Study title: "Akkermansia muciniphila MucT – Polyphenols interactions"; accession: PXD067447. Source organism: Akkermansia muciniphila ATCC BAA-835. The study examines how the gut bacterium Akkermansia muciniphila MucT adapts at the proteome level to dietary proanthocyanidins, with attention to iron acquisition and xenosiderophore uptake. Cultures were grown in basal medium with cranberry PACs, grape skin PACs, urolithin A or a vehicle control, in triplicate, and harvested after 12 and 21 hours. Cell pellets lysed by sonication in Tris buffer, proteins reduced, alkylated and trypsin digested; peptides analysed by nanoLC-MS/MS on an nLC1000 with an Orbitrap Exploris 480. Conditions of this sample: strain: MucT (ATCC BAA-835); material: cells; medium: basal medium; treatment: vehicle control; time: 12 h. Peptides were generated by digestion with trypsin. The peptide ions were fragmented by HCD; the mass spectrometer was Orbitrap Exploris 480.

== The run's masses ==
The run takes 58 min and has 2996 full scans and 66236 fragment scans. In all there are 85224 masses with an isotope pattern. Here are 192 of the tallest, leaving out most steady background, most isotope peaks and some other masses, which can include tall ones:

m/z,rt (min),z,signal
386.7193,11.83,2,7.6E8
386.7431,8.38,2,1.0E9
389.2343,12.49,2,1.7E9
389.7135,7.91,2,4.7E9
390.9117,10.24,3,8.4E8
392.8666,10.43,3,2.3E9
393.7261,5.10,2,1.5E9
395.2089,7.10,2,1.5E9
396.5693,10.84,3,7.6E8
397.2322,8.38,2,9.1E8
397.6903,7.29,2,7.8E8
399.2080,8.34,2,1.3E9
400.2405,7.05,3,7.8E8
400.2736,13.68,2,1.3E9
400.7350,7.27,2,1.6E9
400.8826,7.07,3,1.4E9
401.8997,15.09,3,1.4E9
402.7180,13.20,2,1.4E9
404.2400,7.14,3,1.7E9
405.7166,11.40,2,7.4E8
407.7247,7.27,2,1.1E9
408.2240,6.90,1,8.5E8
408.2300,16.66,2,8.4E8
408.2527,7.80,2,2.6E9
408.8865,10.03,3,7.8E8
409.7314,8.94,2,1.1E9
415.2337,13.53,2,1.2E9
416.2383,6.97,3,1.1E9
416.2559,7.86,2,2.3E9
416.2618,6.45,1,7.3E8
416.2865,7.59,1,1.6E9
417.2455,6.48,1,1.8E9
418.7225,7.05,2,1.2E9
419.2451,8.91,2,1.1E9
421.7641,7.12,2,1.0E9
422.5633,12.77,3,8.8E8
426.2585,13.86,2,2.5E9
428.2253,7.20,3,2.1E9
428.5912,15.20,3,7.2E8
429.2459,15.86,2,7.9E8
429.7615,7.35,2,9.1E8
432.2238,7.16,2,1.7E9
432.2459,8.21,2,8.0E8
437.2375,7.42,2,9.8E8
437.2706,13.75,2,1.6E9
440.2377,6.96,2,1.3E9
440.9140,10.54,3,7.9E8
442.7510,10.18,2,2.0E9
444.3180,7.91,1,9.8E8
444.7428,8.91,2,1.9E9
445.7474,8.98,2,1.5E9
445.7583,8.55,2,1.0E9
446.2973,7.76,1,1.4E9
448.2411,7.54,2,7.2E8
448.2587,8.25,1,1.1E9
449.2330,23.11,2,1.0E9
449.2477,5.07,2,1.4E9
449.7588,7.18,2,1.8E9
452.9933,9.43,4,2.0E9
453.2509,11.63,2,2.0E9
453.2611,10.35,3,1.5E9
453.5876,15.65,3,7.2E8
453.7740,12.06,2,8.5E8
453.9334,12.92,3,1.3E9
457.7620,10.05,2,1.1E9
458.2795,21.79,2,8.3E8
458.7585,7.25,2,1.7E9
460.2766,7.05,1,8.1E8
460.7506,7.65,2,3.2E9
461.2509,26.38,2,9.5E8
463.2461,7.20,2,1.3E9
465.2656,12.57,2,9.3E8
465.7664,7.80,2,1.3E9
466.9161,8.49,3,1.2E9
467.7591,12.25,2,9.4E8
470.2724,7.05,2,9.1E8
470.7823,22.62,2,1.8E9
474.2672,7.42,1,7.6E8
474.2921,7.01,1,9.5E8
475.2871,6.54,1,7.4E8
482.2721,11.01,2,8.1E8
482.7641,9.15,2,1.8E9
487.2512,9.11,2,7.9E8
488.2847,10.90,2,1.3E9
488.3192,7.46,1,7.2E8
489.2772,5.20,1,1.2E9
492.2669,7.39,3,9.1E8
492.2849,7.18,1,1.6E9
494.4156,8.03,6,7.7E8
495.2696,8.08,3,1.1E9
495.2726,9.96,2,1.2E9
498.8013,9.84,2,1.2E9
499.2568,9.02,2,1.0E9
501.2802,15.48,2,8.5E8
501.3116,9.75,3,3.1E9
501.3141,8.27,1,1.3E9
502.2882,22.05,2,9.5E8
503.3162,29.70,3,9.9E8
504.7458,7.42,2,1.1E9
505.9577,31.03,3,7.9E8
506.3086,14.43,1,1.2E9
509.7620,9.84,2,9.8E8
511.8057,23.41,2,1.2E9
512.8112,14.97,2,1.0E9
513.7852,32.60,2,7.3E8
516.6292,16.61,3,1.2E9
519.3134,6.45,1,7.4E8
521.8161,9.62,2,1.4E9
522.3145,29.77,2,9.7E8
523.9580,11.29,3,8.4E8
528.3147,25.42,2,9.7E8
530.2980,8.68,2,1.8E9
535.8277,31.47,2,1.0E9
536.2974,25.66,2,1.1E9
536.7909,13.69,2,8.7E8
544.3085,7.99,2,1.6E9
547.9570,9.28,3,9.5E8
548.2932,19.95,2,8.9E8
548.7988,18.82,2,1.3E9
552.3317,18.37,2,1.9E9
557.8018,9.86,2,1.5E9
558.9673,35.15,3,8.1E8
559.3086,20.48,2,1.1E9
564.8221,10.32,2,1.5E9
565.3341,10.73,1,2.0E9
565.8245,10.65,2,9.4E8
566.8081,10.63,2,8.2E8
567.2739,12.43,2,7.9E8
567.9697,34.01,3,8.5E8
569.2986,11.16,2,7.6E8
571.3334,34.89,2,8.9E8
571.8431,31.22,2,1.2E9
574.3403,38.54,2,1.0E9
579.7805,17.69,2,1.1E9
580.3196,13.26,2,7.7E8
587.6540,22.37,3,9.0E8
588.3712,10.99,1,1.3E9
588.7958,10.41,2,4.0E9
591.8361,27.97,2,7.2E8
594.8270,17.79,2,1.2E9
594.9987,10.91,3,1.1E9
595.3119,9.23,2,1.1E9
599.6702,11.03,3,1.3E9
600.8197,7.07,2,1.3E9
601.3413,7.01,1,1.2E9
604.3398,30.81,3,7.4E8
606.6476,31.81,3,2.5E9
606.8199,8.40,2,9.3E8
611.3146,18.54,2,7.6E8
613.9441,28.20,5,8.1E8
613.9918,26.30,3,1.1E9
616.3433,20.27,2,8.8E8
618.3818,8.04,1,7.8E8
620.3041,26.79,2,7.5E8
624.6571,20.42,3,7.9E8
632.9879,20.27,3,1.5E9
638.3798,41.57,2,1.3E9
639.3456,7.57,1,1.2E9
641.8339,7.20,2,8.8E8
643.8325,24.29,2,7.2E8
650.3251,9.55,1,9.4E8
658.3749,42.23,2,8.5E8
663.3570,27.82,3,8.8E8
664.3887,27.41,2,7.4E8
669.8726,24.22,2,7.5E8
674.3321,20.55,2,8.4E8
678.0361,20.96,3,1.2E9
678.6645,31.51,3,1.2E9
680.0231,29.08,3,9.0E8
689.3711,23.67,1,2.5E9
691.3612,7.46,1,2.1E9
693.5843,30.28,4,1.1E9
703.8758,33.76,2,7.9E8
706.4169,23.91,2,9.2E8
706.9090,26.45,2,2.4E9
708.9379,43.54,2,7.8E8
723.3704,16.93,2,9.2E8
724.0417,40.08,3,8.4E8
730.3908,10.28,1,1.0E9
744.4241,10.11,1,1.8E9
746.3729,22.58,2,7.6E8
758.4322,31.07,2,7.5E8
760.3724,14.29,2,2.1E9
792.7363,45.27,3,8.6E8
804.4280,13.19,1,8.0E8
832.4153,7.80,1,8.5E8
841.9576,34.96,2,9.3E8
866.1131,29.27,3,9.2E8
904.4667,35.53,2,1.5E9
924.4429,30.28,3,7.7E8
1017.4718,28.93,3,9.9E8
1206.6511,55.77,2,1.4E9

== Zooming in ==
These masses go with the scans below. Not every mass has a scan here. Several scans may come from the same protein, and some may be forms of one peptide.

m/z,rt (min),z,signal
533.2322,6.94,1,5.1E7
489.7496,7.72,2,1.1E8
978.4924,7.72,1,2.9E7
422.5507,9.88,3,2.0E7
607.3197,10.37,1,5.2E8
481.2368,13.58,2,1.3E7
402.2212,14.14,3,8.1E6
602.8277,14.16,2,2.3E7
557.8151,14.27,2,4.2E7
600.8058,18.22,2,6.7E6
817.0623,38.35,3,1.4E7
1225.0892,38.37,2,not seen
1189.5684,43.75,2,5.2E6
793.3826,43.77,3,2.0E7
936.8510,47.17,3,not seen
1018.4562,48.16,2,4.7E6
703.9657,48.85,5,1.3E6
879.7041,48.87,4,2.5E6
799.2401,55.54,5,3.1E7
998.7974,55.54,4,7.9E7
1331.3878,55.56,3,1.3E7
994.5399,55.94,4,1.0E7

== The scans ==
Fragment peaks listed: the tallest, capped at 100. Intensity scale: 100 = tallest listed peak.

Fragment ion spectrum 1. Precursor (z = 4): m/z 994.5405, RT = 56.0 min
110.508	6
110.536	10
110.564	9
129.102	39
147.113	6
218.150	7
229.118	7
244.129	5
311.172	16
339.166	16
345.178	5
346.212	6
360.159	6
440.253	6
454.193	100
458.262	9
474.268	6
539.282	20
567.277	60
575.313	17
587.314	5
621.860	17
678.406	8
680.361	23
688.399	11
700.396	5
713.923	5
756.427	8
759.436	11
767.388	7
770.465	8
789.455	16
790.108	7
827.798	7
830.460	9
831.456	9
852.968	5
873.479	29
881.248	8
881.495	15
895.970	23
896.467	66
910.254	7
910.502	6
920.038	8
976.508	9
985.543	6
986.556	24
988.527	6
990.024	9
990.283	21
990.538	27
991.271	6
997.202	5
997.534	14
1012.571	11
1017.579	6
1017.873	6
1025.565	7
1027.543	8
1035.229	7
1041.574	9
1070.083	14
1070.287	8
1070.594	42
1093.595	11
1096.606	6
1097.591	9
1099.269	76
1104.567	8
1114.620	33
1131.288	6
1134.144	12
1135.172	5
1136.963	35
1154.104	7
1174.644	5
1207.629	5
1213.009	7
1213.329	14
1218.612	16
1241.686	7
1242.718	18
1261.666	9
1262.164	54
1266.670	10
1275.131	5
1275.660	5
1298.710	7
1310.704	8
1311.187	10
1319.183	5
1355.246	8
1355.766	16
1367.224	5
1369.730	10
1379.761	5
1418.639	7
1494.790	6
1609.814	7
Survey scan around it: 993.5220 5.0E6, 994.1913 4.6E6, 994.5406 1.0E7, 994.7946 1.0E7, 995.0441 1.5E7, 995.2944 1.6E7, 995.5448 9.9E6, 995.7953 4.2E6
First choice: (-17.03)-QNIDLISSANKVLDDVKDNAAVEIAIKQLNALTQQAK [near certain, 99%]
From: Uncharacterized protein (Amuc_1213, B2URF3)
Interpreted peaks:
- y1-H2O, 129.102
- y1, 147.113
- y2, 218.150
- internal ID, 229.118
- internal KD, 244.129
- a3, 311.172
- b3, 339.166
- y3, 346.212
- b4, 454.193
- y4, 474.268
- a5, 539.282
- b5, 567.277
- y5, 575.313
- y11^2, 621.860
- y12^2, 678.406
- b6, 680.361
- y6, 688.399
- y13^2, 713.923
- y21^3, 756.427
- y7, 759.436
- b7, 767.388
- y14^2, 770.465
- y22^3, 789.455
- y23^3, 827.798
- y8, 873.479
- y17^2, 920.038
- b18^2, 976.508
- y9, 986.556
- parent-H2O^4, 990.024
- parent-NH3^4, 990.283
- parent-NH3^4 13C, 990.538
- b28^3, 997.202
- b28^3 13C, 997.534
- y19^2, 1012.571
- y28^3, 1017.579
- y20^2, 1070.083
- b31^3, 1096.606
- y10-NH3, 1097.591
- y31^3, 1099.269
- b21^2, 1104.567
- y10, 1114.620
- y21^2, 1134.144
- y32^3, 1136.963
- b22^2, 1154.104
- y33^3, 1174.644
- y34^3, 1213.009
- b23^2, 1218.612
- y11, 1242.718
- b12, 1266.670
- y24^2, 1298.710
- y25^2, 1355.246
- b26^2, 1367.224
- b13, 1379.761
- b14, 1494.790
- b15, 1609.814

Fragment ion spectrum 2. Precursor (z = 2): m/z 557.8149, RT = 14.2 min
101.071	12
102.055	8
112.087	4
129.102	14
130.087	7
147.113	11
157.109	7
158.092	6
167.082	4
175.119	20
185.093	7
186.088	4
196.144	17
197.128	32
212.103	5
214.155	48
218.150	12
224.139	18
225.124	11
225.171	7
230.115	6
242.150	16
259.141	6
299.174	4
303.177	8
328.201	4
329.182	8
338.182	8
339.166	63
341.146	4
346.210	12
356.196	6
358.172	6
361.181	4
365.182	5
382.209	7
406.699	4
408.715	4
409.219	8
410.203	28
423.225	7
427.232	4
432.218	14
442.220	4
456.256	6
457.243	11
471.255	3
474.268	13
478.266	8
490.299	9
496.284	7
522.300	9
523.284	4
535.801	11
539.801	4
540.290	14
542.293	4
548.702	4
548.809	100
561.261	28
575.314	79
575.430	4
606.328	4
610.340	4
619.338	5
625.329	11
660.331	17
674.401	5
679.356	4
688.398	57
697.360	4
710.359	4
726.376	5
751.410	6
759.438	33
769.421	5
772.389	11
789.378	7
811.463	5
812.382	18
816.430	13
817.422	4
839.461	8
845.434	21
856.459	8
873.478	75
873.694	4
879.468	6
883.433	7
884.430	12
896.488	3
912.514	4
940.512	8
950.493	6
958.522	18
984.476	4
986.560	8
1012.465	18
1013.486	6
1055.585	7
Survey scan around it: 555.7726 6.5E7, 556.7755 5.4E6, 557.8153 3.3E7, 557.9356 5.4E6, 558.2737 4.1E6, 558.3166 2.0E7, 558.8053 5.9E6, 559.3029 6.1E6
Compared with scan 1, this peptide measures about 2860.52 Da lighter. Shared peaks include scan 1's y2, y3, y4, y5, y6, y7, y8 and y9.
First choice: QLNALTQQAK [near certain, 99%]
From: Uncharacterized protein (Amuc_1213, B2URF3)
Interpreted peaks:
- a1, 101.071
- y1-H2O, 129.102
- y1-NH3, 130.087
- y1, 147.113
- internal NA-CO, 158.092
- internal NA, 186.088
- internal TQ-H2O, 212.103
- a2, 214.155
- y2, 218.150
- b2-H2O, 224.139
- b2-NH3, 225.124
- internal TQ, 230.115
- b2, 242.150
- internal LNA, 299.174
- a3, 328.201
- y3-NH3, 329.182
- b3-H2O, 338.182
- b3-NH3, 339.166
- y3, 346.210
- b3, 356.196
- internal TQQ, 358.172
- b4-H2O, 409.219
- b4-NH3, 410.203
- b4, 427.232
- y4-H2O, 456.256
- y4-NH3, 457.243
- internal LTQQ, 471.255
- y4, 474.268
- b5-H2O, 522.300
- b5-NH3, 523.284
- parent-H2O^2, 548.809
- y5, 575.314
- y6, 688.398
- b7-H2O, 751.410
- y7, 759.438
- b7, 769.421
- y8-NH3, 856.459
- y8, 873.478
- b8-H2O, 879.468
- b9-H2O, 950.493
- y9, 986.560
Probably mixed in: IGRPDASDAEVEEAGR (3+, m/z 557.94): y1 175.119, y3 303.177, y4 432.218, y5 561.261, y6 660.331, b7 697.360, y7 789.378, b9 883.433, b10 1012.465

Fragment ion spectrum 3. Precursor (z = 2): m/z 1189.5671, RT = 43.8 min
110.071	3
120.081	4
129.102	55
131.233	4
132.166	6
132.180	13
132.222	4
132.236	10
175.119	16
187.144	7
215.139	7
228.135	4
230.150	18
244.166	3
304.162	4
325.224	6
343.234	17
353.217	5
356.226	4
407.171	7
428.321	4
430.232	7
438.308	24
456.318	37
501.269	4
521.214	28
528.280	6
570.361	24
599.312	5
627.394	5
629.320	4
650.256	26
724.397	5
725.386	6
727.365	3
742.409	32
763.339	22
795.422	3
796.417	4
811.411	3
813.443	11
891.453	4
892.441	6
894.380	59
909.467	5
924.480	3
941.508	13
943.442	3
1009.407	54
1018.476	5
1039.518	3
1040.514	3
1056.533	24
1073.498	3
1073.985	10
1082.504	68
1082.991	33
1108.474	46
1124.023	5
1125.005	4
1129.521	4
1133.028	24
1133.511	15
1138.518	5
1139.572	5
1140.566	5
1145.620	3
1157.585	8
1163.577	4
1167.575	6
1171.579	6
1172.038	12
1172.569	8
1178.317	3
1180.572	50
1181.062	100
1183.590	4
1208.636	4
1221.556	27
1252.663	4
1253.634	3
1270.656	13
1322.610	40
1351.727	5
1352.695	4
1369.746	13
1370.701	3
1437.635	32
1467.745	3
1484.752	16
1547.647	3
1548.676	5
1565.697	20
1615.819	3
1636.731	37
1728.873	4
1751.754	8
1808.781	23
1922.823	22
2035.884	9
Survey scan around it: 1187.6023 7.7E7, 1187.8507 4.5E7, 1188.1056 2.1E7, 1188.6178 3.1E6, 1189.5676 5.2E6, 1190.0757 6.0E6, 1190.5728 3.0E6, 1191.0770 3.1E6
First choice: ITKLNGDAQDTIVDMLENCER [near certain, 99%]
From: Uncharacterized protein (Amuc_1213, B2URF3)
Interpreted peaks:
- y1, 175.119
- a2, 187.144
- b2, 215.139
- internal LN, 228.135
- internal TK, 230.150
- y2, 304.162
- b3-H2O, 325.224
- b3, 343.234
- y3, 407.171
- a4, 428.321
- b4-H2O, 438.308
- b4, 456.318
- y4, 521.214
- b5, 570.361
- y5, 650.256
- b7-H2O, 724.397
- b7-NH3, 725.386
- b7, 742.409
- y6, 763.339
- b8-NH3, 796.417
- b8, 813.443
- y7, 894.380
- b9-NH3, 924.480
- b9, 941.508
- y8, 1009.407
- b10, 1056.533
- y19-H2O^2, 1073.498
- y19-NH3^2, 1073.985
- y19^2, 1082.504
- y9, 1108.474
- y20-H2O^2, 1124.023
- y20^2, 1133.028
- b11-H2O, 1139.572
- b11-H2O 13C, 1140.566
- b11, 1157.585
- parent-H2O^2, 1180.572
- parent-NH3^2, 1181.062
- y10, 1221.556
- b12-H2O, 1252.663
- b12-NH3, 1253.634
- b12, 1270.656
- y11, 1322.610
- b13-H2O, 1351.727
- b13-NH3, 1352.695
- y12, 1437.635
- b14-NH3, 1467.745
- b14, 1484.752
- y13-NH3, 1548.676
- y13, 1565.697
- y14, 1636.731
- b16, 1728.873
- y15, 1751.754
- y16, 1808.781
- y17, 1922.823

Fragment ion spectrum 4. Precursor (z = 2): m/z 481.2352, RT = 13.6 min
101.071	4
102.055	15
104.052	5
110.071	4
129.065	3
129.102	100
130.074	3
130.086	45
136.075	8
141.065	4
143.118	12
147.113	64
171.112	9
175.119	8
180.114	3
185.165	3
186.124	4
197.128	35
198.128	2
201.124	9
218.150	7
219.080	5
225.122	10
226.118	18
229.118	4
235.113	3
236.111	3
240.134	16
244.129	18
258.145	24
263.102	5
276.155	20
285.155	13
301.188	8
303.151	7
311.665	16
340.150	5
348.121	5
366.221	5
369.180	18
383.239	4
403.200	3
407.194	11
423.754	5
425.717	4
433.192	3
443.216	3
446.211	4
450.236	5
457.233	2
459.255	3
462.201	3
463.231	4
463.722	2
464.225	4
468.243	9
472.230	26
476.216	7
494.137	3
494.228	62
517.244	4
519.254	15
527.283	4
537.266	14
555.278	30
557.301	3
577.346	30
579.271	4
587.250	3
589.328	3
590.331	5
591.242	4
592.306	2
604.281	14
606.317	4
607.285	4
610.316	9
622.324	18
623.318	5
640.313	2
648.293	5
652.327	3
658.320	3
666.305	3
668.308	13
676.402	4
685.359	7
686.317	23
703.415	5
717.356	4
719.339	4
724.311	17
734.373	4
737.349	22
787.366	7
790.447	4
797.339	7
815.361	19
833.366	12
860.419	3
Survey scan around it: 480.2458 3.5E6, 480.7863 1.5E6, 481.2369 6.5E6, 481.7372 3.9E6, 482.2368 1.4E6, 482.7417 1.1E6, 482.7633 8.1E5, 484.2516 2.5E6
First choice: (-17.03)-QLDKSMEK [near certain, 99%]
From: Uncharacterized protein (Amuc_1213, B2URF3)
Interpreted peaks:
- Q immonium, 101.071
- E immonium, 102.055
- M immonium, 104.052
- y1-H2O, 129.102
- y1-NH3, 130.086
- y1, 147.113
- a2, 197.128
- internal LD-CO, 201.124
- internal SM, 219.080
- b2, 225.122
- internal LD, 229.118
- internal DK, 244.129
- y2-H2O, 258.145
- y2, 276.155
- y5-NH3^2, 303.151
- y5^2, 311.665
- b3, 340.150
- internal SME, 348.121
- y6^2, 369.180
- y3, 407.194
- y7^2, 425.717
- b4-H2O, 450.236
- internal DKSM, 462.201
- b4, 468.243
- parent-H2O^2, 472.230
- y4-H2O, 476.216
- y4, 494.228
- a5, 527.283
- b5-H2O, 537.266
- b5, 555.278
- y5, 622.324
- a6, 658.320
- b6-H2O, 668.308
- b6, 686.317
- y6-H2O, 719.339
- y6, 737.349
- a7, 787.366
- b7, 815.361

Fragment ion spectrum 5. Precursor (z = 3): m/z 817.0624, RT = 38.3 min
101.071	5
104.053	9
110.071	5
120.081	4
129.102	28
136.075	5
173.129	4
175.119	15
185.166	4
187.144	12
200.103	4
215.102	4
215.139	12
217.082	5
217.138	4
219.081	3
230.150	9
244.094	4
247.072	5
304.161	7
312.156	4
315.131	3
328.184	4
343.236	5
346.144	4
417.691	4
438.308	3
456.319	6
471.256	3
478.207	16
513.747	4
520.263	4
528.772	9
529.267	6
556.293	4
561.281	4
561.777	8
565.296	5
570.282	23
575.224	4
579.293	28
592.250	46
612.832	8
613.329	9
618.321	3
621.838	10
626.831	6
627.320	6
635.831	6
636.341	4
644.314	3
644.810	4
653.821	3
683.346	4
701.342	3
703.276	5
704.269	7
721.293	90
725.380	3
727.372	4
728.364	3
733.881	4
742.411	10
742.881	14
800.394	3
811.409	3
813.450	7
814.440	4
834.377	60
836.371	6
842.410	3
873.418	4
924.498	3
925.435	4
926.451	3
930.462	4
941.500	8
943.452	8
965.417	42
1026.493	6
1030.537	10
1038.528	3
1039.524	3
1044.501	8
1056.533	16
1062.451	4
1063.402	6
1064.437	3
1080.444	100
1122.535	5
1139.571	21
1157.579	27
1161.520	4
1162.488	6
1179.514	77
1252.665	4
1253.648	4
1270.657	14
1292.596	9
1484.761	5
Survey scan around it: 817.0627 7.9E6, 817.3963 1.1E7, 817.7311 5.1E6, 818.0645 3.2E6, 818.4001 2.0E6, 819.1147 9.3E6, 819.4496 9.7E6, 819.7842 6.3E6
Against scan 3, the neutral mass is about 71.05 Da heavier. Shared peaks include that scan's b8, b9, b10, b11, b12, b14, y1 and y2. Shifted by that mass: that scan's y3 to 478.207, y4 to 592.250, y5 to 721.293, y6 to 834.377, y7 to 965.417.
First choice: ITKLNGDAQDTIVDMLENC(+71.04)ER [very likely, 90%]
From: Uncharacterized protein (Amuc_1213, B2URF3)
Interpreted peaks:
- Q immonium, 101.071
- M immonium, 104.053
- y1, 175.119
- a2, 187.144
- internal AQ, 200.103
- internal VD, 215.102
- b2, 215.139
- internal DT, 217.082
- internal DM-CO, 219.081
- internal TK, 230.150
- internal QD, 244.094
- internal DM, 247.072
- y2, 304.161
- internal DAQ, 315.131
- internal IVD, 328.184
- b3, 343.236
- internal VDM, 346.144
- y6^2, 417.691
- b4-H2O, 438.308
- b4, 456.319
- b9^2, 471.256
- y3, 478.207
- b10^2, 528.772
- b11-H2O^2, 570.282
- y4-NH3, 575.224
- b11^2, 579.293
- y4, 592.250
- b12-H2O^2, 626.831
- b12-NH3^2, 627.320
- b12^2, 635.831
- y5-H2O, 703.276
- y5-NH3, 704.269
- y5, 721.293
- b7-NH3, 725.380
- b14-H2O^2, 733.881
- b7, 742.411
- b14^2, 742.881
- b8, 813.450
- y6, 834.377
- b9, 941.500
- y7, 965.417
- b10-H2O, 1038.528
- b10-H2O 13C, 1039.524
- b10, 1056.533
- y8, 1080.444
- b11-H2O, 1139.571
- b11, 1157.579
- y9-NH3, 1162.488
- y9, 1179.514
- b12-NH3, 1253.648
- b12, 1270.657
- y10, 1292.596
- b14, 1484.761

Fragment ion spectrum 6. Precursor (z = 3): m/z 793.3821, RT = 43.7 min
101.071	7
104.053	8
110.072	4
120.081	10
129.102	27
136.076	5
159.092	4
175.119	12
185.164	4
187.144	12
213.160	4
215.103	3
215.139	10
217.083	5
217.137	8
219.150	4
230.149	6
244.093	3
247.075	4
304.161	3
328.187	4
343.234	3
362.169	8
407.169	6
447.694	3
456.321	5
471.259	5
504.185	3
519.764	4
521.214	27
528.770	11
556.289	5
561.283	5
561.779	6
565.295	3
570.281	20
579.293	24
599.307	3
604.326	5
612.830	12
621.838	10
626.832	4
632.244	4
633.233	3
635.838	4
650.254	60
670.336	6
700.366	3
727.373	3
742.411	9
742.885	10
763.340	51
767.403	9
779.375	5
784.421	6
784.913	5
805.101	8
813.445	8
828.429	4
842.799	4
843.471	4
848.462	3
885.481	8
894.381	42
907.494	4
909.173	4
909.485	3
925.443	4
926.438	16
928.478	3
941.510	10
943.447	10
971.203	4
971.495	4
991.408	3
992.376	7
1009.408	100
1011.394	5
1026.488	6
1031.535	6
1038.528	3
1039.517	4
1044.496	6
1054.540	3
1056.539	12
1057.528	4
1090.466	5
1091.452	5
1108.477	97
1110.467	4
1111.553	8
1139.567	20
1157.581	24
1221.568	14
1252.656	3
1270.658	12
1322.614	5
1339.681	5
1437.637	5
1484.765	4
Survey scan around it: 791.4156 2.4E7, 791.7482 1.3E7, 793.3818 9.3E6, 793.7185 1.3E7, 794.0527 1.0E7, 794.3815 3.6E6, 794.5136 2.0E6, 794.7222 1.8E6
Same neutral mass as scan 3, in a different charge state and at about the same time. Recurring here: that scan's y5, y6, y7, y8, y9, y10, y11 and y12.
First choice: ITKLNGDAQDTIVDMLENCER [near certain, 99%]
From: Uncharacterized protein (Amuc_1213, B2URF3)
Interpreted peaks:
- Q immonium, 101.071
- M immonium, 104.053
- y1, 175.119
- internal IV-CO, 185.164
- a2, 187.144
- internal IV, 213.160
- internal VD, 215.103
- b2, 215.139
- internal DT, 217.083
- internal TK, 230.149
- internal QD, 244.093
- internal DM, 247.075
- y2, 304.161
- internal IVD, 328.187
- b3, 343.234
- y3, 407.169
- y7^2, 447.694
- b4, 456.321
- b9^2, 471.259
- y4-NH3, 504.185
- b10-H2O^2, 519.764
- y4, 521.214
- b10^2, 528.770
- b11^2, 579.293
- b12-H2O^2, 626.832
- y5-H2O, 632.244
- y5-NH3, 633.233
- b12^2, 635.838
- y5, 650.254
- b7, 742.411
- b14^2, 742.885
- y6, 763.340
- b8, 813.445
- y7, 894.381
- b9, 941.510
- y8-H2O, 991.408
- y8-NH3, 992.376
- y8, 1009.408
- b10-H2O, 1038.528
- b10-NH3, 1039.517
- b10, 1056.539
- y9-H2O, 1090.466
- y9-NH3, 1091.452
- y9, 1108.477
- b11-H2O, 1139.567
- b11, 1157.581
- y10, 1221.568
- b12-H2O, 1252.656
- b12, 1270.658
- y11, 1322.614
- y12, 1437.637
- b14, 1484.765

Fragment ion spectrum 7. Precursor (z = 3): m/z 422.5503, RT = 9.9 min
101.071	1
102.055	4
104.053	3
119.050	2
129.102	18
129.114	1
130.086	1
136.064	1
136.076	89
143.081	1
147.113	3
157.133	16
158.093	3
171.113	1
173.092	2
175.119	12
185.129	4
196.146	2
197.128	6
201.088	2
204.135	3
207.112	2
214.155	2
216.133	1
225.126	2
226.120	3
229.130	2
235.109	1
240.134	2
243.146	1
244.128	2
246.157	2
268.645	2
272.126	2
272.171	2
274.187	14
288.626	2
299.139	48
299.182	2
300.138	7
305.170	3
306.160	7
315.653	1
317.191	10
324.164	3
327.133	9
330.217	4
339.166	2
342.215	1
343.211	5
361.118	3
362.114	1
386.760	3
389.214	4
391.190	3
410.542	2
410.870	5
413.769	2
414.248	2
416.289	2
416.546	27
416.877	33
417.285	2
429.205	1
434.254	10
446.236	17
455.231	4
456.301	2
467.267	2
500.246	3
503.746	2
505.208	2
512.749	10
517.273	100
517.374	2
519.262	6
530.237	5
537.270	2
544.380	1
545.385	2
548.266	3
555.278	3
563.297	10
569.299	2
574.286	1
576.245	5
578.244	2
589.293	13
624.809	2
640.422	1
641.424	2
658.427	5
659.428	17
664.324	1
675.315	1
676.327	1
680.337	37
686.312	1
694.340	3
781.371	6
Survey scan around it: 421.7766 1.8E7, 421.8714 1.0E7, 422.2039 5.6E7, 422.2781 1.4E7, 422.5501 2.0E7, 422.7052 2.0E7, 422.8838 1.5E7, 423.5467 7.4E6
First choice: QLDKSMEKMR [near certain, 99%]
From: Uncharacterized protein (Amuc_1213, B2URF3)
Interpreted peaks:
- a1, 101.071
- E immonium, 102.055
- M immonium, 104.053
- R immonium, 129.114
- y1-NH3, 158.093
- y1, 175.119
- a2, 214.155
- b2-NH3, 225.126
- y2, 306.160
- b3-H2O, 339.166
- y6^2, 391.190
- parent-H2O^3, 416.546
- parent-NH3^3, 416.877
- y3, 434.254
- y7-H2O^2, 446.236
- y7^2, 455.231
- b4-H2O, 467.267
- y8-H2O^2, 503.746
- y8^2, 512.749
- b5-NH3, 555.278
- y4, 563.297
- y9^2, 569.299
- y5-H2O, 676.327
- b6-NH3, 686.312
- y5, 694.340
- y6, 781.371

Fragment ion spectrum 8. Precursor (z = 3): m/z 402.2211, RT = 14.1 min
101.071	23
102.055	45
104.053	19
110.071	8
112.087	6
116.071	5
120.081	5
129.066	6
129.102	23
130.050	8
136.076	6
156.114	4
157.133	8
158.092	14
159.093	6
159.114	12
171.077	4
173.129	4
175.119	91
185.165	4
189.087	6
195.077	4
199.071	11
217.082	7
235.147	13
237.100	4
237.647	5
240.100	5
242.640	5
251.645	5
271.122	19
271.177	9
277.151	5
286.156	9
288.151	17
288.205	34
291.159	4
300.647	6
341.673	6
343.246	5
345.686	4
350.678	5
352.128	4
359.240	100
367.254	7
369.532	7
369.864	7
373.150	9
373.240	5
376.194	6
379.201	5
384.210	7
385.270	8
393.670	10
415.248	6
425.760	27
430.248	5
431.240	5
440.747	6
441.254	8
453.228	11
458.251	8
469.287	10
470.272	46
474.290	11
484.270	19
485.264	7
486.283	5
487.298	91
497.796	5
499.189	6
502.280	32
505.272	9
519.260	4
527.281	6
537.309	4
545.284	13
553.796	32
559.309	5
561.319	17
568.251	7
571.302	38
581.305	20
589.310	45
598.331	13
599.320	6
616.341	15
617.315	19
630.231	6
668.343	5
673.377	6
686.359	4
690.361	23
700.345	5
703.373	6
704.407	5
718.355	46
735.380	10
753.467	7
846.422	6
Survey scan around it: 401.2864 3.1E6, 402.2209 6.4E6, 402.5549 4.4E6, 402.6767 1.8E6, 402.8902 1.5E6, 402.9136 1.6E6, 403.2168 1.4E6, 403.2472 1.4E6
First choice: MRLTSEQAIR [near certain, 99%]
From: Uncharacterized protein (Amuc_1213, B2URF3)
Interpreted peaks:
- Q immonium, 101.071
- E immonium, 102.055
- M immonium, 104.053
- R-NH3 immonium, 112.087
- y1-NH3, 158.092
- internal TS-H2O, 171.077
- y1, 175.119
- internal TS, 189.087
- internal SE-H2O, 199.071
- internal SE, 217.082
- b4-H2O^2, 242.640
- b4^2, 251.645
- b2-NH3, 271.122
- y2-NH3, 271.177
- b5-H2O^2, 286.156
- b2, 288.151
- y2, 288.205
- b6-H2O^2, 350.678
- y3, 359.240
- a3, 373.240
- b3-NH3, 384.210
- y4-H2O, 469.287
- y4-NH3, 470.272
- b4-H2O, 484.270
- y4, 487.298
- b4, 502.280
- y9^2, 537.309
- a5, 561.319
- b5-H2O, 571.302
- b5, 589.310
- y5-H2O, 598.331
- y5-NH3, 599.320
- y5, 616.341
- a6, 690.361
- b6-H2O, 700.345
- y6, 703.373
- b6, 718.355

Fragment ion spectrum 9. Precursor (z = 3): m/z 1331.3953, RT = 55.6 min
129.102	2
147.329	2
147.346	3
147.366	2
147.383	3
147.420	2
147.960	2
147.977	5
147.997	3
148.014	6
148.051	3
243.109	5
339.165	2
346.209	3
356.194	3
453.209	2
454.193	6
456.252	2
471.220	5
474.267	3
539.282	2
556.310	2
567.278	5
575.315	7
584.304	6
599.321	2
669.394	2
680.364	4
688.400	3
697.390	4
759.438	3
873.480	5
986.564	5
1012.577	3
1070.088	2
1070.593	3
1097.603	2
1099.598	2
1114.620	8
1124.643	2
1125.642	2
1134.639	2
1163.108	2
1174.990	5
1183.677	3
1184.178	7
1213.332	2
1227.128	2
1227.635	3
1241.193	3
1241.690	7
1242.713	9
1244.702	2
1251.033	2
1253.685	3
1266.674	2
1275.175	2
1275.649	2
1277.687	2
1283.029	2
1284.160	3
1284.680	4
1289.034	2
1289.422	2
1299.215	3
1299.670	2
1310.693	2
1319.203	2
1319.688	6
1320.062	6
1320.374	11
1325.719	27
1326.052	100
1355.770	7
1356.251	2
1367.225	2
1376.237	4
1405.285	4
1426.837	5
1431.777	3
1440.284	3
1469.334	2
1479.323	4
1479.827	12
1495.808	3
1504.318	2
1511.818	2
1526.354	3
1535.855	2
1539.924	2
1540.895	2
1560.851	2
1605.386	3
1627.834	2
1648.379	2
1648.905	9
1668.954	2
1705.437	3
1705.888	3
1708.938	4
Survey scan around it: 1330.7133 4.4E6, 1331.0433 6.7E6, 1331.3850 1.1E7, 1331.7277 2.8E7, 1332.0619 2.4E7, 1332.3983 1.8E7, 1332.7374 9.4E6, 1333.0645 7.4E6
Relative to scan 1, this peptide measures about 17.03 Da heavier. Recurring here: scan 1's y6, y7, y8, y9, y10, y11, y19^2 and y20^2. Moved by the same mass: that scan's b3 to 356.194, b4 to 471.220, b5 to 584.304, b6 to 697.390, b14 to 1511.818.
First choice: QNIDLISSANKVLDDVKDNAAVEIAIKQLNALTQQAK [near certain, 99%]
From: Uncharacterized protein (Amuc_1213, B2URF3)
Interpreted peaks:
- y1-H2O, 129.102
- b2, 243.109
- b3-NH3, 339.165
- y3, 346.209
- b3, 356.194
- b4-H2O, 453.209
- b4-NH3, 454.193
- b4, 471.220
- y4, 474.267
- a5, 556.310
- b5-NH3, 567.278
- y5, 575.315
- b5, 584.304
- y12-H2O^2, 669.394
- b6-NH3, 680.364
- y6, 688.400
- b6, 697.390
- y7, 759.438
- y8, 873.480
- y9, 986.564
- y19^2, 1012.577
- y20^2, 1070.088
- y20^2 13C, 1070.593
- y10-NH3, 1097.603
- y10, 1114.620
- y22^2, 1183.677
- y22^2 13C, 1184.178
- b23^2, 1227.128
- b23^2 13C, 1227.635
- y23^2, 1241.193
- y23^2 13C, 1241.690
- y11, 1242.713
- b12-NH3, 1266.674
- b25-NH3^2, 1310.693
- b25^2, 1319.203
- parent-NH3^3, 1325.719
- parent-NH3^3 13C, 1326.052
- b26-NH3^2, 1367.225
- y13, 1426.837
- b14, 1511.818
- y14, 1539.924
- y31^2, 1648.379
- y15, 1668.954

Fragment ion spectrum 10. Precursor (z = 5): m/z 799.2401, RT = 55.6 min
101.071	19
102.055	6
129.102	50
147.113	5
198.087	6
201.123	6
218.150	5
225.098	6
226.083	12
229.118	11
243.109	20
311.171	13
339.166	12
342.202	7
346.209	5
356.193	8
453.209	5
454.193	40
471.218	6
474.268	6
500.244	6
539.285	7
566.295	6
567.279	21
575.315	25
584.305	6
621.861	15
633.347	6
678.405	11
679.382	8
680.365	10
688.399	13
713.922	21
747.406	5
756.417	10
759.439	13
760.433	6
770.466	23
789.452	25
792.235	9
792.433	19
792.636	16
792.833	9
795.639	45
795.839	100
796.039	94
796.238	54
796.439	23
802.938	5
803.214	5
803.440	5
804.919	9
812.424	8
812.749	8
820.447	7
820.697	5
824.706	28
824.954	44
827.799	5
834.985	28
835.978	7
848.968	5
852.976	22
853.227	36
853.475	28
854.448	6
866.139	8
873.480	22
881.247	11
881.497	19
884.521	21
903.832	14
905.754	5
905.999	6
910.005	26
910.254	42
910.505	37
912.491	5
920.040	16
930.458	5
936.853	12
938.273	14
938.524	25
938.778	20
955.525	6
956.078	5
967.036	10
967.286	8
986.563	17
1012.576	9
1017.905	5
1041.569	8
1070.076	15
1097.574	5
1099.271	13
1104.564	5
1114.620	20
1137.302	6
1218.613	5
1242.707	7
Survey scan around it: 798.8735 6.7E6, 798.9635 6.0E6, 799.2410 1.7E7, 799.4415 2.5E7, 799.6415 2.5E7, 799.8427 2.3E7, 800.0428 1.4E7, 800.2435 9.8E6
Same neutral mass as scan 9, in a different charge state and at about the same time. The peaks in common include scan 9's y5, y6, y7, y8, y9, y10, y11 and y19^2.
First choice: QNIDLISSANKVLDDVKDNAAVEIAIKQLNALTQQAK [near certain, 99%]
From: Uncharacterized protein (Amuc_1213, B2URF3)
Interpreted peaks:
- a1, 101.071
- E immonium, 102.055
- y1-H2O, 129.102
- y1, 147.113
- y2-NH3, 201.123
- y2, 218.150
- b2-H2O, 225.098
- b2-NH3, 226.083
- internal ID, 229.118
- b2, 243.109
- b3-NH3, 339.166
- internal IDL, 342.202
- y3, 346.209
- b3, 356.193
- b4-H2O, 453.209
- b4-NH3, 454.193
- b4, 471.218
- y4, 474.268
- b5-H2O, 566.295
- b5-NH3, 567.279
- y5, 575.315
- b5, 584.305
- y11^2, 621.861
- b12-H2O^2, 633.347
- y12^2, 678.405
- b6-H2O, 679.382
- b6-NH3, 680.365
- y6, 688.399
- y13^2, 713.922
- b14-H2O^2, 747.406
- y7, 759.439
- y14^2, 770.466
- y22^3, 789.452
- parent-H2O^5, 795.639
- parent-NH3^5, 795.839
- parent-NH3^5 13C, 796.039
- parent-NH3^5 13C2, 796.238
- parent-NH3^5 13C3, 796.439
- b15-H2O^2, 804.919
- y23^3, 827.799
- y15^2, 834.985
- b16-H2O^2, 854.448
- y24^3, 866.139
- y8, 873.480
- y16^2, 884.521
- y25^3, 903.832
- y17^2, 920.040
- y26^3, 936.853
- y9, 986.563
- y19^2, 1012.576
- y31^3, 1099.271
- b21-NH3^2, 1104.564
- y10, 1114.620
- b23-NH3^2, 1218.613
- y11, 1242.707

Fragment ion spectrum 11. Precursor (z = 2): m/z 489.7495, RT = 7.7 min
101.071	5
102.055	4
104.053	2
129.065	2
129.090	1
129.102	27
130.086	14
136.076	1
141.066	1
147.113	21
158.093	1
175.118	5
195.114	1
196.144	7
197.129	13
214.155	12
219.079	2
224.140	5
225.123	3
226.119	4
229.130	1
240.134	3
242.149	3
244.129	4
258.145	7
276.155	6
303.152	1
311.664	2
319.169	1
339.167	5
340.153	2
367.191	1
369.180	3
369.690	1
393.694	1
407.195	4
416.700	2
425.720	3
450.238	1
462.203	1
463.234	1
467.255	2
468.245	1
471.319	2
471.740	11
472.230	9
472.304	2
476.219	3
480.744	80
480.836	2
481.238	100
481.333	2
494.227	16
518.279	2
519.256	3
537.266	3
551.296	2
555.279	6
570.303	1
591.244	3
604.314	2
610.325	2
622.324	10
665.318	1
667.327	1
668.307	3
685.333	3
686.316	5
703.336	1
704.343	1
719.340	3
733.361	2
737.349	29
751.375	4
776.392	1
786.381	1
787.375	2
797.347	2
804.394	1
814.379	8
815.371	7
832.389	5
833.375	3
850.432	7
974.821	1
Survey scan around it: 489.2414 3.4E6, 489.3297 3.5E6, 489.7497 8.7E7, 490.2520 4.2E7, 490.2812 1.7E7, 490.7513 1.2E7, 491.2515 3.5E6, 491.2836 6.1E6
Against scan 4, the neutral mass is about 17.03 Da heavier. Shared peaks include that scan's y2, y3, y4, y5, y5^2, y6, y6^2 and y7^2. Shifted by that mass: scan 4's b2 to 242.149, b6 to 703.336, b7 to 832.389.
First choice: QLDKSMEK [near certain, 99%]
From: Uncharacterized protein (Amuc_1213, B2URF3)
Interpreted peaks:
- a1, 101.071
- E immonium, 102.055
- M immonium, 104.053
- y1-H2O, 129.102
- y1-NH3, 130.086
- y1, 147.113
- a2, 214.155
- internal SM, 219.079
- b2-H2O, 224.140
- b2-NH3, 225.123
- b2, 242.149
- internal DK, 244.129
- y2-H2O, 258.145
- y2, 276.155
- y5-NH3^2, 303.152
- y5^2, 311.664
- b3-H2O, 339.167
- b3-NH3, 340.153
- y6^2, 369.180
- y3, 407.195
- b7^2, 416.700
- y7^2, 425.720
- internal DKSM, 462.203
- b4-H2O, 467.255
- b4-NH3, 468.245
- y4-H2O, 476.219
- parent-H2O^2, 480.744
- parent-NH3^2, 481.238
- y4, 494.227
- b5-NH3, 555.279
- y5-H2O, 604.314
- y5, 622.324
- b6-H2O, 685.333
- b6-NH3, 686.316
- b6, 703.336
- y6-H2O, 719.340
- y6, 737.349
- a7, 804.394
- b7-H2O, 814.379
- b7-NH3, 815.371
- b7, 832.389
- y7, 850.432

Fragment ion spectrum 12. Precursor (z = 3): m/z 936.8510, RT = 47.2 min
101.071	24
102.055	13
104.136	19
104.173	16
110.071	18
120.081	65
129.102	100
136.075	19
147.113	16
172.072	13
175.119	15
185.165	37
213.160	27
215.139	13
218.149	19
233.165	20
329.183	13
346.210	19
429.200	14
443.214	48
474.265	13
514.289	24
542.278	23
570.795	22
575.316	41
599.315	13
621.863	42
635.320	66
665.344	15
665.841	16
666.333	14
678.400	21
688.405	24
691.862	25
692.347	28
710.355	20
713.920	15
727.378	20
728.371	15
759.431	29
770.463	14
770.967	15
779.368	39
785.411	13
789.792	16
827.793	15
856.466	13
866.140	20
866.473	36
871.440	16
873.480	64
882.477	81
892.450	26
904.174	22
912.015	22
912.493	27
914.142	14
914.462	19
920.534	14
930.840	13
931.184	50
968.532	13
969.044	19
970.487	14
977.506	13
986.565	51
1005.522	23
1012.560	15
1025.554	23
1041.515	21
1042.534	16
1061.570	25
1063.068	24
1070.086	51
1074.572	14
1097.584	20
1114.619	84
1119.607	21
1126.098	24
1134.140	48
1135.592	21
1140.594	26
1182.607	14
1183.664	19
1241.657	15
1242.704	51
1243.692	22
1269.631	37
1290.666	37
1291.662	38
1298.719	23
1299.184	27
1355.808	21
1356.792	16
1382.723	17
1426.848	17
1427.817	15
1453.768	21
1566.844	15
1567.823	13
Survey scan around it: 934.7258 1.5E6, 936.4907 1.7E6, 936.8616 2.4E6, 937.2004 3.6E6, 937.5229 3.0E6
Relative to scan 9, the neutral mass is about 1183.63 Da lighter. Shared peaks include scan 9's y8, y9, y10, y11, y13, y19^2, y20^2 and y22^2. Shifted by that mass, divided by the ion's charge: that scan's b23^2 to 635.320 (b12^2 here), b25^2 to 727.378 (b14^2 here).
First choice: VLDDVKDNAAVEIAIKQLNALTQQAK [near certain, 99%]
From: Uncharacterized protein (Amuc_1213, B2URF3)
Interpreted peaks:
- Q immonium, 101.071
- E immonium, 102.055
- y1-H2O, 129.102
- y1, 147.113
- a2, 185.165
- b2, 213.160
- internal LT, 215.139
- y2, 218.149
- y3-NH3, 329.183
- y3, 346.210
- b4, 443.214
- y4, 474.265
- a5, 514.289
- b5, 542.278
- b11^2, 570.795
- y5, 575.316
- y11^2, 621.863
- b12^2, 635.320
- y12^2, 678.400
- y6, 688.405
- b13^2, 691.862
- y13^2, 713.920
- b14^2, 727.378
- y7, 759.431
- y14^2, 770.463
- y14^2 13C, 770.967
- b7, 785.411
- y23^3, 827.793
- y8-NH3, 856.466
- y24^3, 866.140
- y24^3 13C, 866.473
- y8, 873.480
- b17^2, 912.015
- parent-H2O^3, 930.840
- parent-NH3^3, 931.184
- b18^2, 968.532
- b9, 970.487
- y9, 986.565
- y19^2, 1012.560
- b19^2, 1025.554
- b10, 1041.515
- y20-NH3^2, 1061.570
- y20^2, 1070.086
- y10-NH3, 1097.584
- y10, 1114.619
- y21^2, 1134.140
- b11, 1140.594
- y22^2, 1183.664
- y11, 1242.704
- b12, 1269.631
- y24^2, 1298.719
- y12, 1355.808
- b13, 1382.723
- y13, 1426.848
- b14, 1453.768
- b15, 1566.844

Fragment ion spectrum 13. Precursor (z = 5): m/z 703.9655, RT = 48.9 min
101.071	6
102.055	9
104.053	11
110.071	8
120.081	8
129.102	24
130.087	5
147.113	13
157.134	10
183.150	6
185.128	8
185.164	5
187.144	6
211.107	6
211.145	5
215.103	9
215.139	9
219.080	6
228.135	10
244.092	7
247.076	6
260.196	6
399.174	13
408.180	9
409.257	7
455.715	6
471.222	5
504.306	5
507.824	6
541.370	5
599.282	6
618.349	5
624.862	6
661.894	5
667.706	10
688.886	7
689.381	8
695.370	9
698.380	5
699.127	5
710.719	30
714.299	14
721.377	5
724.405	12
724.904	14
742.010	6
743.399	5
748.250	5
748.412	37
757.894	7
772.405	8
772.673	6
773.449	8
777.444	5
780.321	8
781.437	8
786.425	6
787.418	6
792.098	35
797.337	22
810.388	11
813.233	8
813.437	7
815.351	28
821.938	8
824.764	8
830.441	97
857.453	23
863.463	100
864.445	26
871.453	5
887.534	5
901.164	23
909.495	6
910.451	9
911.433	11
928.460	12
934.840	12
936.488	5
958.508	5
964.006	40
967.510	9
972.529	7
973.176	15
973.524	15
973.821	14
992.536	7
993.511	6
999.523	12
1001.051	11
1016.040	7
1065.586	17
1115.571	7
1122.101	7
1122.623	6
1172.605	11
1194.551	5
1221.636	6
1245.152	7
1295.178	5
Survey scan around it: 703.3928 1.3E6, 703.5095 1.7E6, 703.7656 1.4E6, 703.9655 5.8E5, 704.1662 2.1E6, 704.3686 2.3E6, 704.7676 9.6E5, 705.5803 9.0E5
First choice: LNGDAQDTIVDMLENCERIQKDKLMTPALLK [near certain, 99%]
From: Uncharacterized protein (Amuc_1213, B2URF3)
Interpreted peaks:
- Q immonium, 101.071
- E immonium, 102.055
- M immonium, 104.053
- y1-H2O, 129.102
- y1-NH3, 130.087
- y1, 147.113
- internal AL-CO, 157.134
- internal AL, 185.128
- y3^2, 187.144
- b2-NH3, 211.107
- internal VD, 215.103
- internal TI, 215.139
- internal DM-CO, 219.080
- b2, 228.135
- internal QD, 244.092
- internal DM, 247.076
- y2, 260.196
- b5, 471.222
- y9^2, 507.824
- y5, 541.370
- b6, 599.282
- y17^3, 667.706
- y18^3, 710.719
- b7, 714.299
- y19^3, 748.412
- y7, 773.449
- y20^3, 792.098
- b8-H2O, 797.337
- b8, 815.351
- y21^3, 830.441
- y22^3, 863.463
- y23^3, 901.164
- y24^3, 934.840
- y25^3, 973.176
- y17-NH3^2, 992.536
- y17^2, 1001.051
- y18^2, 1065.586
- y19^2, 1122.101
- parent^3, 1172.605
- y21^2, 1245.152

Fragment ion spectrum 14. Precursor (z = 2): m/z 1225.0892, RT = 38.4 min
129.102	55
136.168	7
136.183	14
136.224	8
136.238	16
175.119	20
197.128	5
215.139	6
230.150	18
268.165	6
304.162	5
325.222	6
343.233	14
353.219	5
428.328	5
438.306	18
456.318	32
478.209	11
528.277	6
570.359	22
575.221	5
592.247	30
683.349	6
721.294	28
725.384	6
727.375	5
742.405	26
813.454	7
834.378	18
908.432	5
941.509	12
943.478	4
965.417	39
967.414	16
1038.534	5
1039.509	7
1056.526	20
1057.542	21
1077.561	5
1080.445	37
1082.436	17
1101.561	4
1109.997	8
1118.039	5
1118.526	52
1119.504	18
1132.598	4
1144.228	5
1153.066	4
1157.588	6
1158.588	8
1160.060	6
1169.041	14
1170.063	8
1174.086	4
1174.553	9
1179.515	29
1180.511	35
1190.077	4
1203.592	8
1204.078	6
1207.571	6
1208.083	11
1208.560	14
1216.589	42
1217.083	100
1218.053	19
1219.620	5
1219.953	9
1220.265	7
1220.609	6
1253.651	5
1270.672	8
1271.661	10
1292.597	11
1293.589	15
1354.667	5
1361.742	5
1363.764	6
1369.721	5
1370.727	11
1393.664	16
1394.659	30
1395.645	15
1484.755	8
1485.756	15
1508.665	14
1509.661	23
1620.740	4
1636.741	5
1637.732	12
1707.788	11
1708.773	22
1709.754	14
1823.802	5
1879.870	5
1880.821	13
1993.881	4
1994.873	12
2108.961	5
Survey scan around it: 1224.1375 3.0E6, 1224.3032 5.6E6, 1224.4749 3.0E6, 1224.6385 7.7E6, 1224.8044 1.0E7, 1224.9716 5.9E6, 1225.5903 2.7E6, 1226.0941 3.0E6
The same neutral mass as scan 5, at another charge and at about the same time. Recurring here: that scan's y3, y4, y5, y6, y7, y8, y9 and y10.
First choice: ITKLNGDAQDTIVDMLENC(+71.04)ER [very likely, 90%]
From: Uncharacterized protein (Amuc_1213, B2URF3)
Interpreted peaks:
- y1, 175.119
- b2-H2O, 197.128
- b2, 215.139
- internal TK, 230.150
- y2, 304.162
- b3-H2O, 325.222
- b3, 343.233
- b4-H2O, 438.306
- b4, 456.318
- y3, 478.209
- b5, 570.359
- y4-NH3, 575.221
- y4, 592.247
- y5, 721.294
- b7-NH3, 725.384
- b7, 742.405
- b8, 813.454
- y6, 834.378
- b9, 941.509
- y7, 965.417
- b10-H2O, 1038.534
- b10-NH3, 1039.509
- b10, 1056.526
- y8, 1080.445
- y19^2, 1118.039
- b11, 1157.588
- b11 13C, 1158.588
- y9, 1179.515
- y9 13C, 1180.511
- parent-NH3^2, 1216.589
- parent-NH3^2 13C, 1217.083
- b12-NH3, 1253.651
- b12, 1270.672
- y10, 1292.597
- b13, 1369.721
- y11, 1393.664
- b14, 1484.755
- y12, 1508.665
- y12 13C, 1509.661
- y13, 1636.741
- y14, 1707.788
- y17, 1993.881

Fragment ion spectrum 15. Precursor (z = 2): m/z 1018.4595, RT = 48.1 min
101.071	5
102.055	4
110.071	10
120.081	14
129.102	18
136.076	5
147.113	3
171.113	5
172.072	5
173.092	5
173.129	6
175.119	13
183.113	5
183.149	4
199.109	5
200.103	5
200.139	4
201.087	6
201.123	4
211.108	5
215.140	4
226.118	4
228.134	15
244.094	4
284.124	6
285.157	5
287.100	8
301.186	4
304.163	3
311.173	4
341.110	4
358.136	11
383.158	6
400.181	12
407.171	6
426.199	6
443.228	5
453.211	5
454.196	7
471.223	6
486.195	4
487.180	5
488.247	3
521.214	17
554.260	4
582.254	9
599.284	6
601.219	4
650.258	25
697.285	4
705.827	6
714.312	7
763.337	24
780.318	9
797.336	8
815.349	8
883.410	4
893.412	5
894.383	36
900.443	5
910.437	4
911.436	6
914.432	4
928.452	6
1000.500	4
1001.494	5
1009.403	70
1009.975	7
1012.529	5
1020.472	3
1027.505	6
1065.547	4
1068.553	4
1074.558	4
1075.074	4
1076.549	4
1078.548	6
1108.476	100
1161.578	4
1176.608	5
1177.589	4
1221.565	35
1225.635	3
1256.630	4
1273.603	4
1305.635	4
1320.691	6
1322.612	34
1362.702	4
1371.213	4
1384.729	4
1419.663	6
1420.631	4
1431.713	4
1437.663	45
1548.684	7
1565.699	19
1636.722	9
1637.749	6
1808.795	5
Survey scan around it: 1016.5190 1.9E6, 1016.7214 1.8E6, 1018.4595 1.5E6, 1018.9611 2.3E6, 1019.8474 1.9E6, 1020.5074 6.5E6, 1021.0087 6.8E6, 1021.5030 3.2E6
Compared with scan 3, the neutral mass is about 342.22 Da lighter. Recurring here: scan 3's y8, y9, y10, y11, y12, y13, y14 and y16. Moved by the same mass: that scan's b8 to 471.223 (b5 here), b9 to 599.284 (b6 here), b10 to 714.312 (b7 here), b12 to 928.452 (b9 here).
First choice: LNGDAQDTIVDMLENCER [near certain, 99%]
From: Uncharacterized protein (Amuc_1213, B2URF3)
Interpreted peaks:
- Q immonium, 101.071
- E immonium, 102.055
- internal NG, 172.072
- y1, 175.119
- internal AQ, 200.103
- a2, 200.139
- b2-NH3, 211.108
- internal TI, 215.140
- b2, 228.134
- internal QD, 244.094
- b3, 285.157
- internal NGD, 287.100
- y2, 304.163
- internal NGDA, 358.136
- b4-NH3, 383.158
- b4, 400.181
- y3, 407.171
- a5, 443.228
- b5-H2O, 453.211
- b5-NH3, 454.196
- b5, 471.223
- y4, 521.214
- b6-NH3, 582.254
- b6, 599.284
- y5, 650.258
- b7-NH3, 697.285
- b7, 714.312
- y6, 763.337
- b8-H2O, 797.336
- b8, 815.349
- y7, 894.383
- a9, 900.443
- b9-H2O, 910.437
- b9, 928.452
- y8, 1009.403
- b10, 1027.505
- y9, 1108.476
- y10, 1221.565
- y11, 1322.612
- y12-NH3, 1420.631
- y12, 1437.663
- y13-NH3, 1548.684
- y13, 1565.699
- y14, 1636.722
- y16, 1808.795

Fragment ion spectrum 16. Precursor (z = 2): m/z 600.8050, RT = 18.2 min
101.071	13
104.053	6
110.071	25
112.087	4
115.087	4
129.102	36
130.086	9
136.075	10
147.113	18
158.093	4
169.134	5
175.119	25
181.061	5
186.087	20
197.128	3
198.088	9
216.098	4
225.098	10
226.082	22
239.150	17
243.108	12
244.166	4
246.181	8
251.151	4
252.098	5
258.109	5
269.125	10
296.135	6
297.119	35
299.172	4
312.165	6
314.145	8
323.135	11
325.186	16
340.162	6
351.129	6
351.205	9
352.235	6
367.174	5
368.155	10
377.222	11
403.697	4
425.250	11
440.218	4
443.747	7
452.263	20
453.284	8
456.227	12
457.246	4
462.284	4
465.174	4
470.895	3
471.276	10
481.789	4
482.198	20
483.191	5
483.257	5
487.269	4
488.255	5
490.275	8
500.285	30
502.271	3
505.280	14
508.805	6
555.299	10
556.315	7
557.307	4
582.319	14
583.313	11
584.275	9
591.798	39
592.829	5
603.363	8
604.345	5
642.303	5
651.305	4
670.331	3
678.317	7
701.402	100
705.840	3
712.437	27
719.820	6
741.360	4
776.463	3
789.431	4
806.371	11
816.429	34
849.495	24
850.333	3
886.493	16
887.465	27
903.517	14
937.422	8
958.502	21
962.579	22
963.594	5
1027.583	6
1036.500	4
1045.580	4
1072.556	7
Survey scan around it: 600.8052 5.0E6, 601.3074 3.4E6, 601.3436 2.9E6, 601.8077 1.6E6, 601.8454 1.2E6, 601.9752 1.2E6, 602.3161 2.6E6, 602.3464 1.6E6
First choice: QNAADPVQMVK [near certain, 99%]
From: Uncharacterized protein (Amuc_1213, B2URF3)
Interpreted peaks:
- a1, 101.071
- M immonium, 104.053
- y1-H2O, 129.102
- y1-NH3, 130.086
- y1, 147.113
- internal NA-CO, 158.093
- internal PV-CO, 169.134
- internal NA, 186.087
- internal PV, 197.128
- b2-H2O, 225.098
- b2-NH3, 226.082
- b2, 243.108
- y2, 246.181
- internal AAD, 258.109
- b3-H2O, 296.135
- b3-NH3, 297.119
- b3, 314.145
- internal PVQ, 325.186
- y6^2, 351.205
- b4-H2O, 367.174
- b4-NH3, 368.155
- y3, 377.222
- internal PVQM, 456.227
- b5-H2O, 482.198
- y4-H2O, 487.269
- y4-NH3, 488.255
- y4, 505.280
- internal PVQMV, 555.299
- parent-H2O^2, 591.798
- y5, 604.345
- b7-H2O, 678.317
- y6, 701.402
- b8-H2O, 806.371
- y7, 816.429
- y8, 887.465
- b9-H2O, 937.422
- y9, 958.502

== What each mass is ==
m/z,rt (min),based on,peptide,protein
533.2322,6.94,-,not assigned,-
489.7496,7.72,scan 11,QLDKSMEK,Uncharacterized protein (B2URF3)
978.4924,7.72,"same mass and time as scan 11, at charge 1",QLDKSMEK,Uncharacterized protein (B2URF3)
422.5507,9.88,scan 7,QLDKSMEKMR,Uncharacterized protein (B2URF3)
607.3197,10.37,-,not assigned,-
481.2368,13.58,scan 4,(-17.03)-QLDKSMEK,Uncharacterized protein (B2URF3)
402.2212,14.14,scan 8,MRLTSEQAIR,Uncharacterized protein (B2URF3)
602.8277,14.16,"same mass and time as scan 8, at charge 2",MRLTSEQAIR,Uncharacterized protein (B2URF3)
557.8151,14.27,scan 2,QLNALTQQAK,Uncharacterized protein (B2URF3)
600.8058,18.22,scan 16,QNAADPVQMVK,Uncharacterized protein (B2URF3)
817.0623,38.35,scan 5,ITKLNGDAQDTIVDMLENC(+71.04)ER,Uncharacterized protein (B2URF3)
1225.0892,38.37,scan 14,ITKLNGDAQDTIVDMLENC(+71.04)ER,Uncharacterized protein (B2URF3)
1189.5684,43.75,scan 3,ITKLNGDAQDTIVDMLENCER,Uncharacterized protein (B2URF3)
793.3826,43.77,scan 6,ITKLNGDAQDTIVDMLENCER,Uncharacterized protein (B2URF3)
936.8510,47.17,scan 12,VLDDVKDNAAVEIAIKQLNALTQQAK,Uncharacterized protein (B2URF3)
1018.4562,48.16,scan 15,LNGDAQDTIVDMLENCER,Uncharacterized protein (B2URF3)
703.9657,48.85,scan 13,LNGDAQDTIVDMLENCERIQKDKLMTPALLK,Uncharacterized protein (B2URF3)
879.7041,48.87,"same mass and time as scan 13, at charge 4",LNGDAQDTIVDMLENCERIQKDKLMTPALLK,Uncharacterized protein (B2URF3)
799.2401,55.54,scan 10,QNIDLISSANKVLDDVKDNAAVEIAIKQLNALTQQAK,Uncharacterized protein (B2URF3)
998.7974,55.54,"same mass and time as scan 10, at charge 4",QNIDLISSANKVLDDVKDNAAVEIAIKQLNALTQQAK,Uncharacterized protein (B2URF3)
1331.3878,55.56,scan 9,QNIDLISSANKVLDDVKDNAAVEIAIKQLNALTQQAK,Uncharacterized protein (B2URF3)
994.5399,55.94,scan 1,(-17.03)-QNIDLISSANKVLDDVKDNAAVEIAIKQLNALTQQAK,Uncharacterized protein (B2URF3)

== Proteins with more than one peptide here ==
- Scans 1, 2, 3, 4, 5, 6, 7, 8, 9, 10, 11, 12, 13, 14, 15 and 16: 10 peptides of Uncharacterized protein (Amuc_1213, B2URF3). These scans cover residues 22-121 of its 147 residues.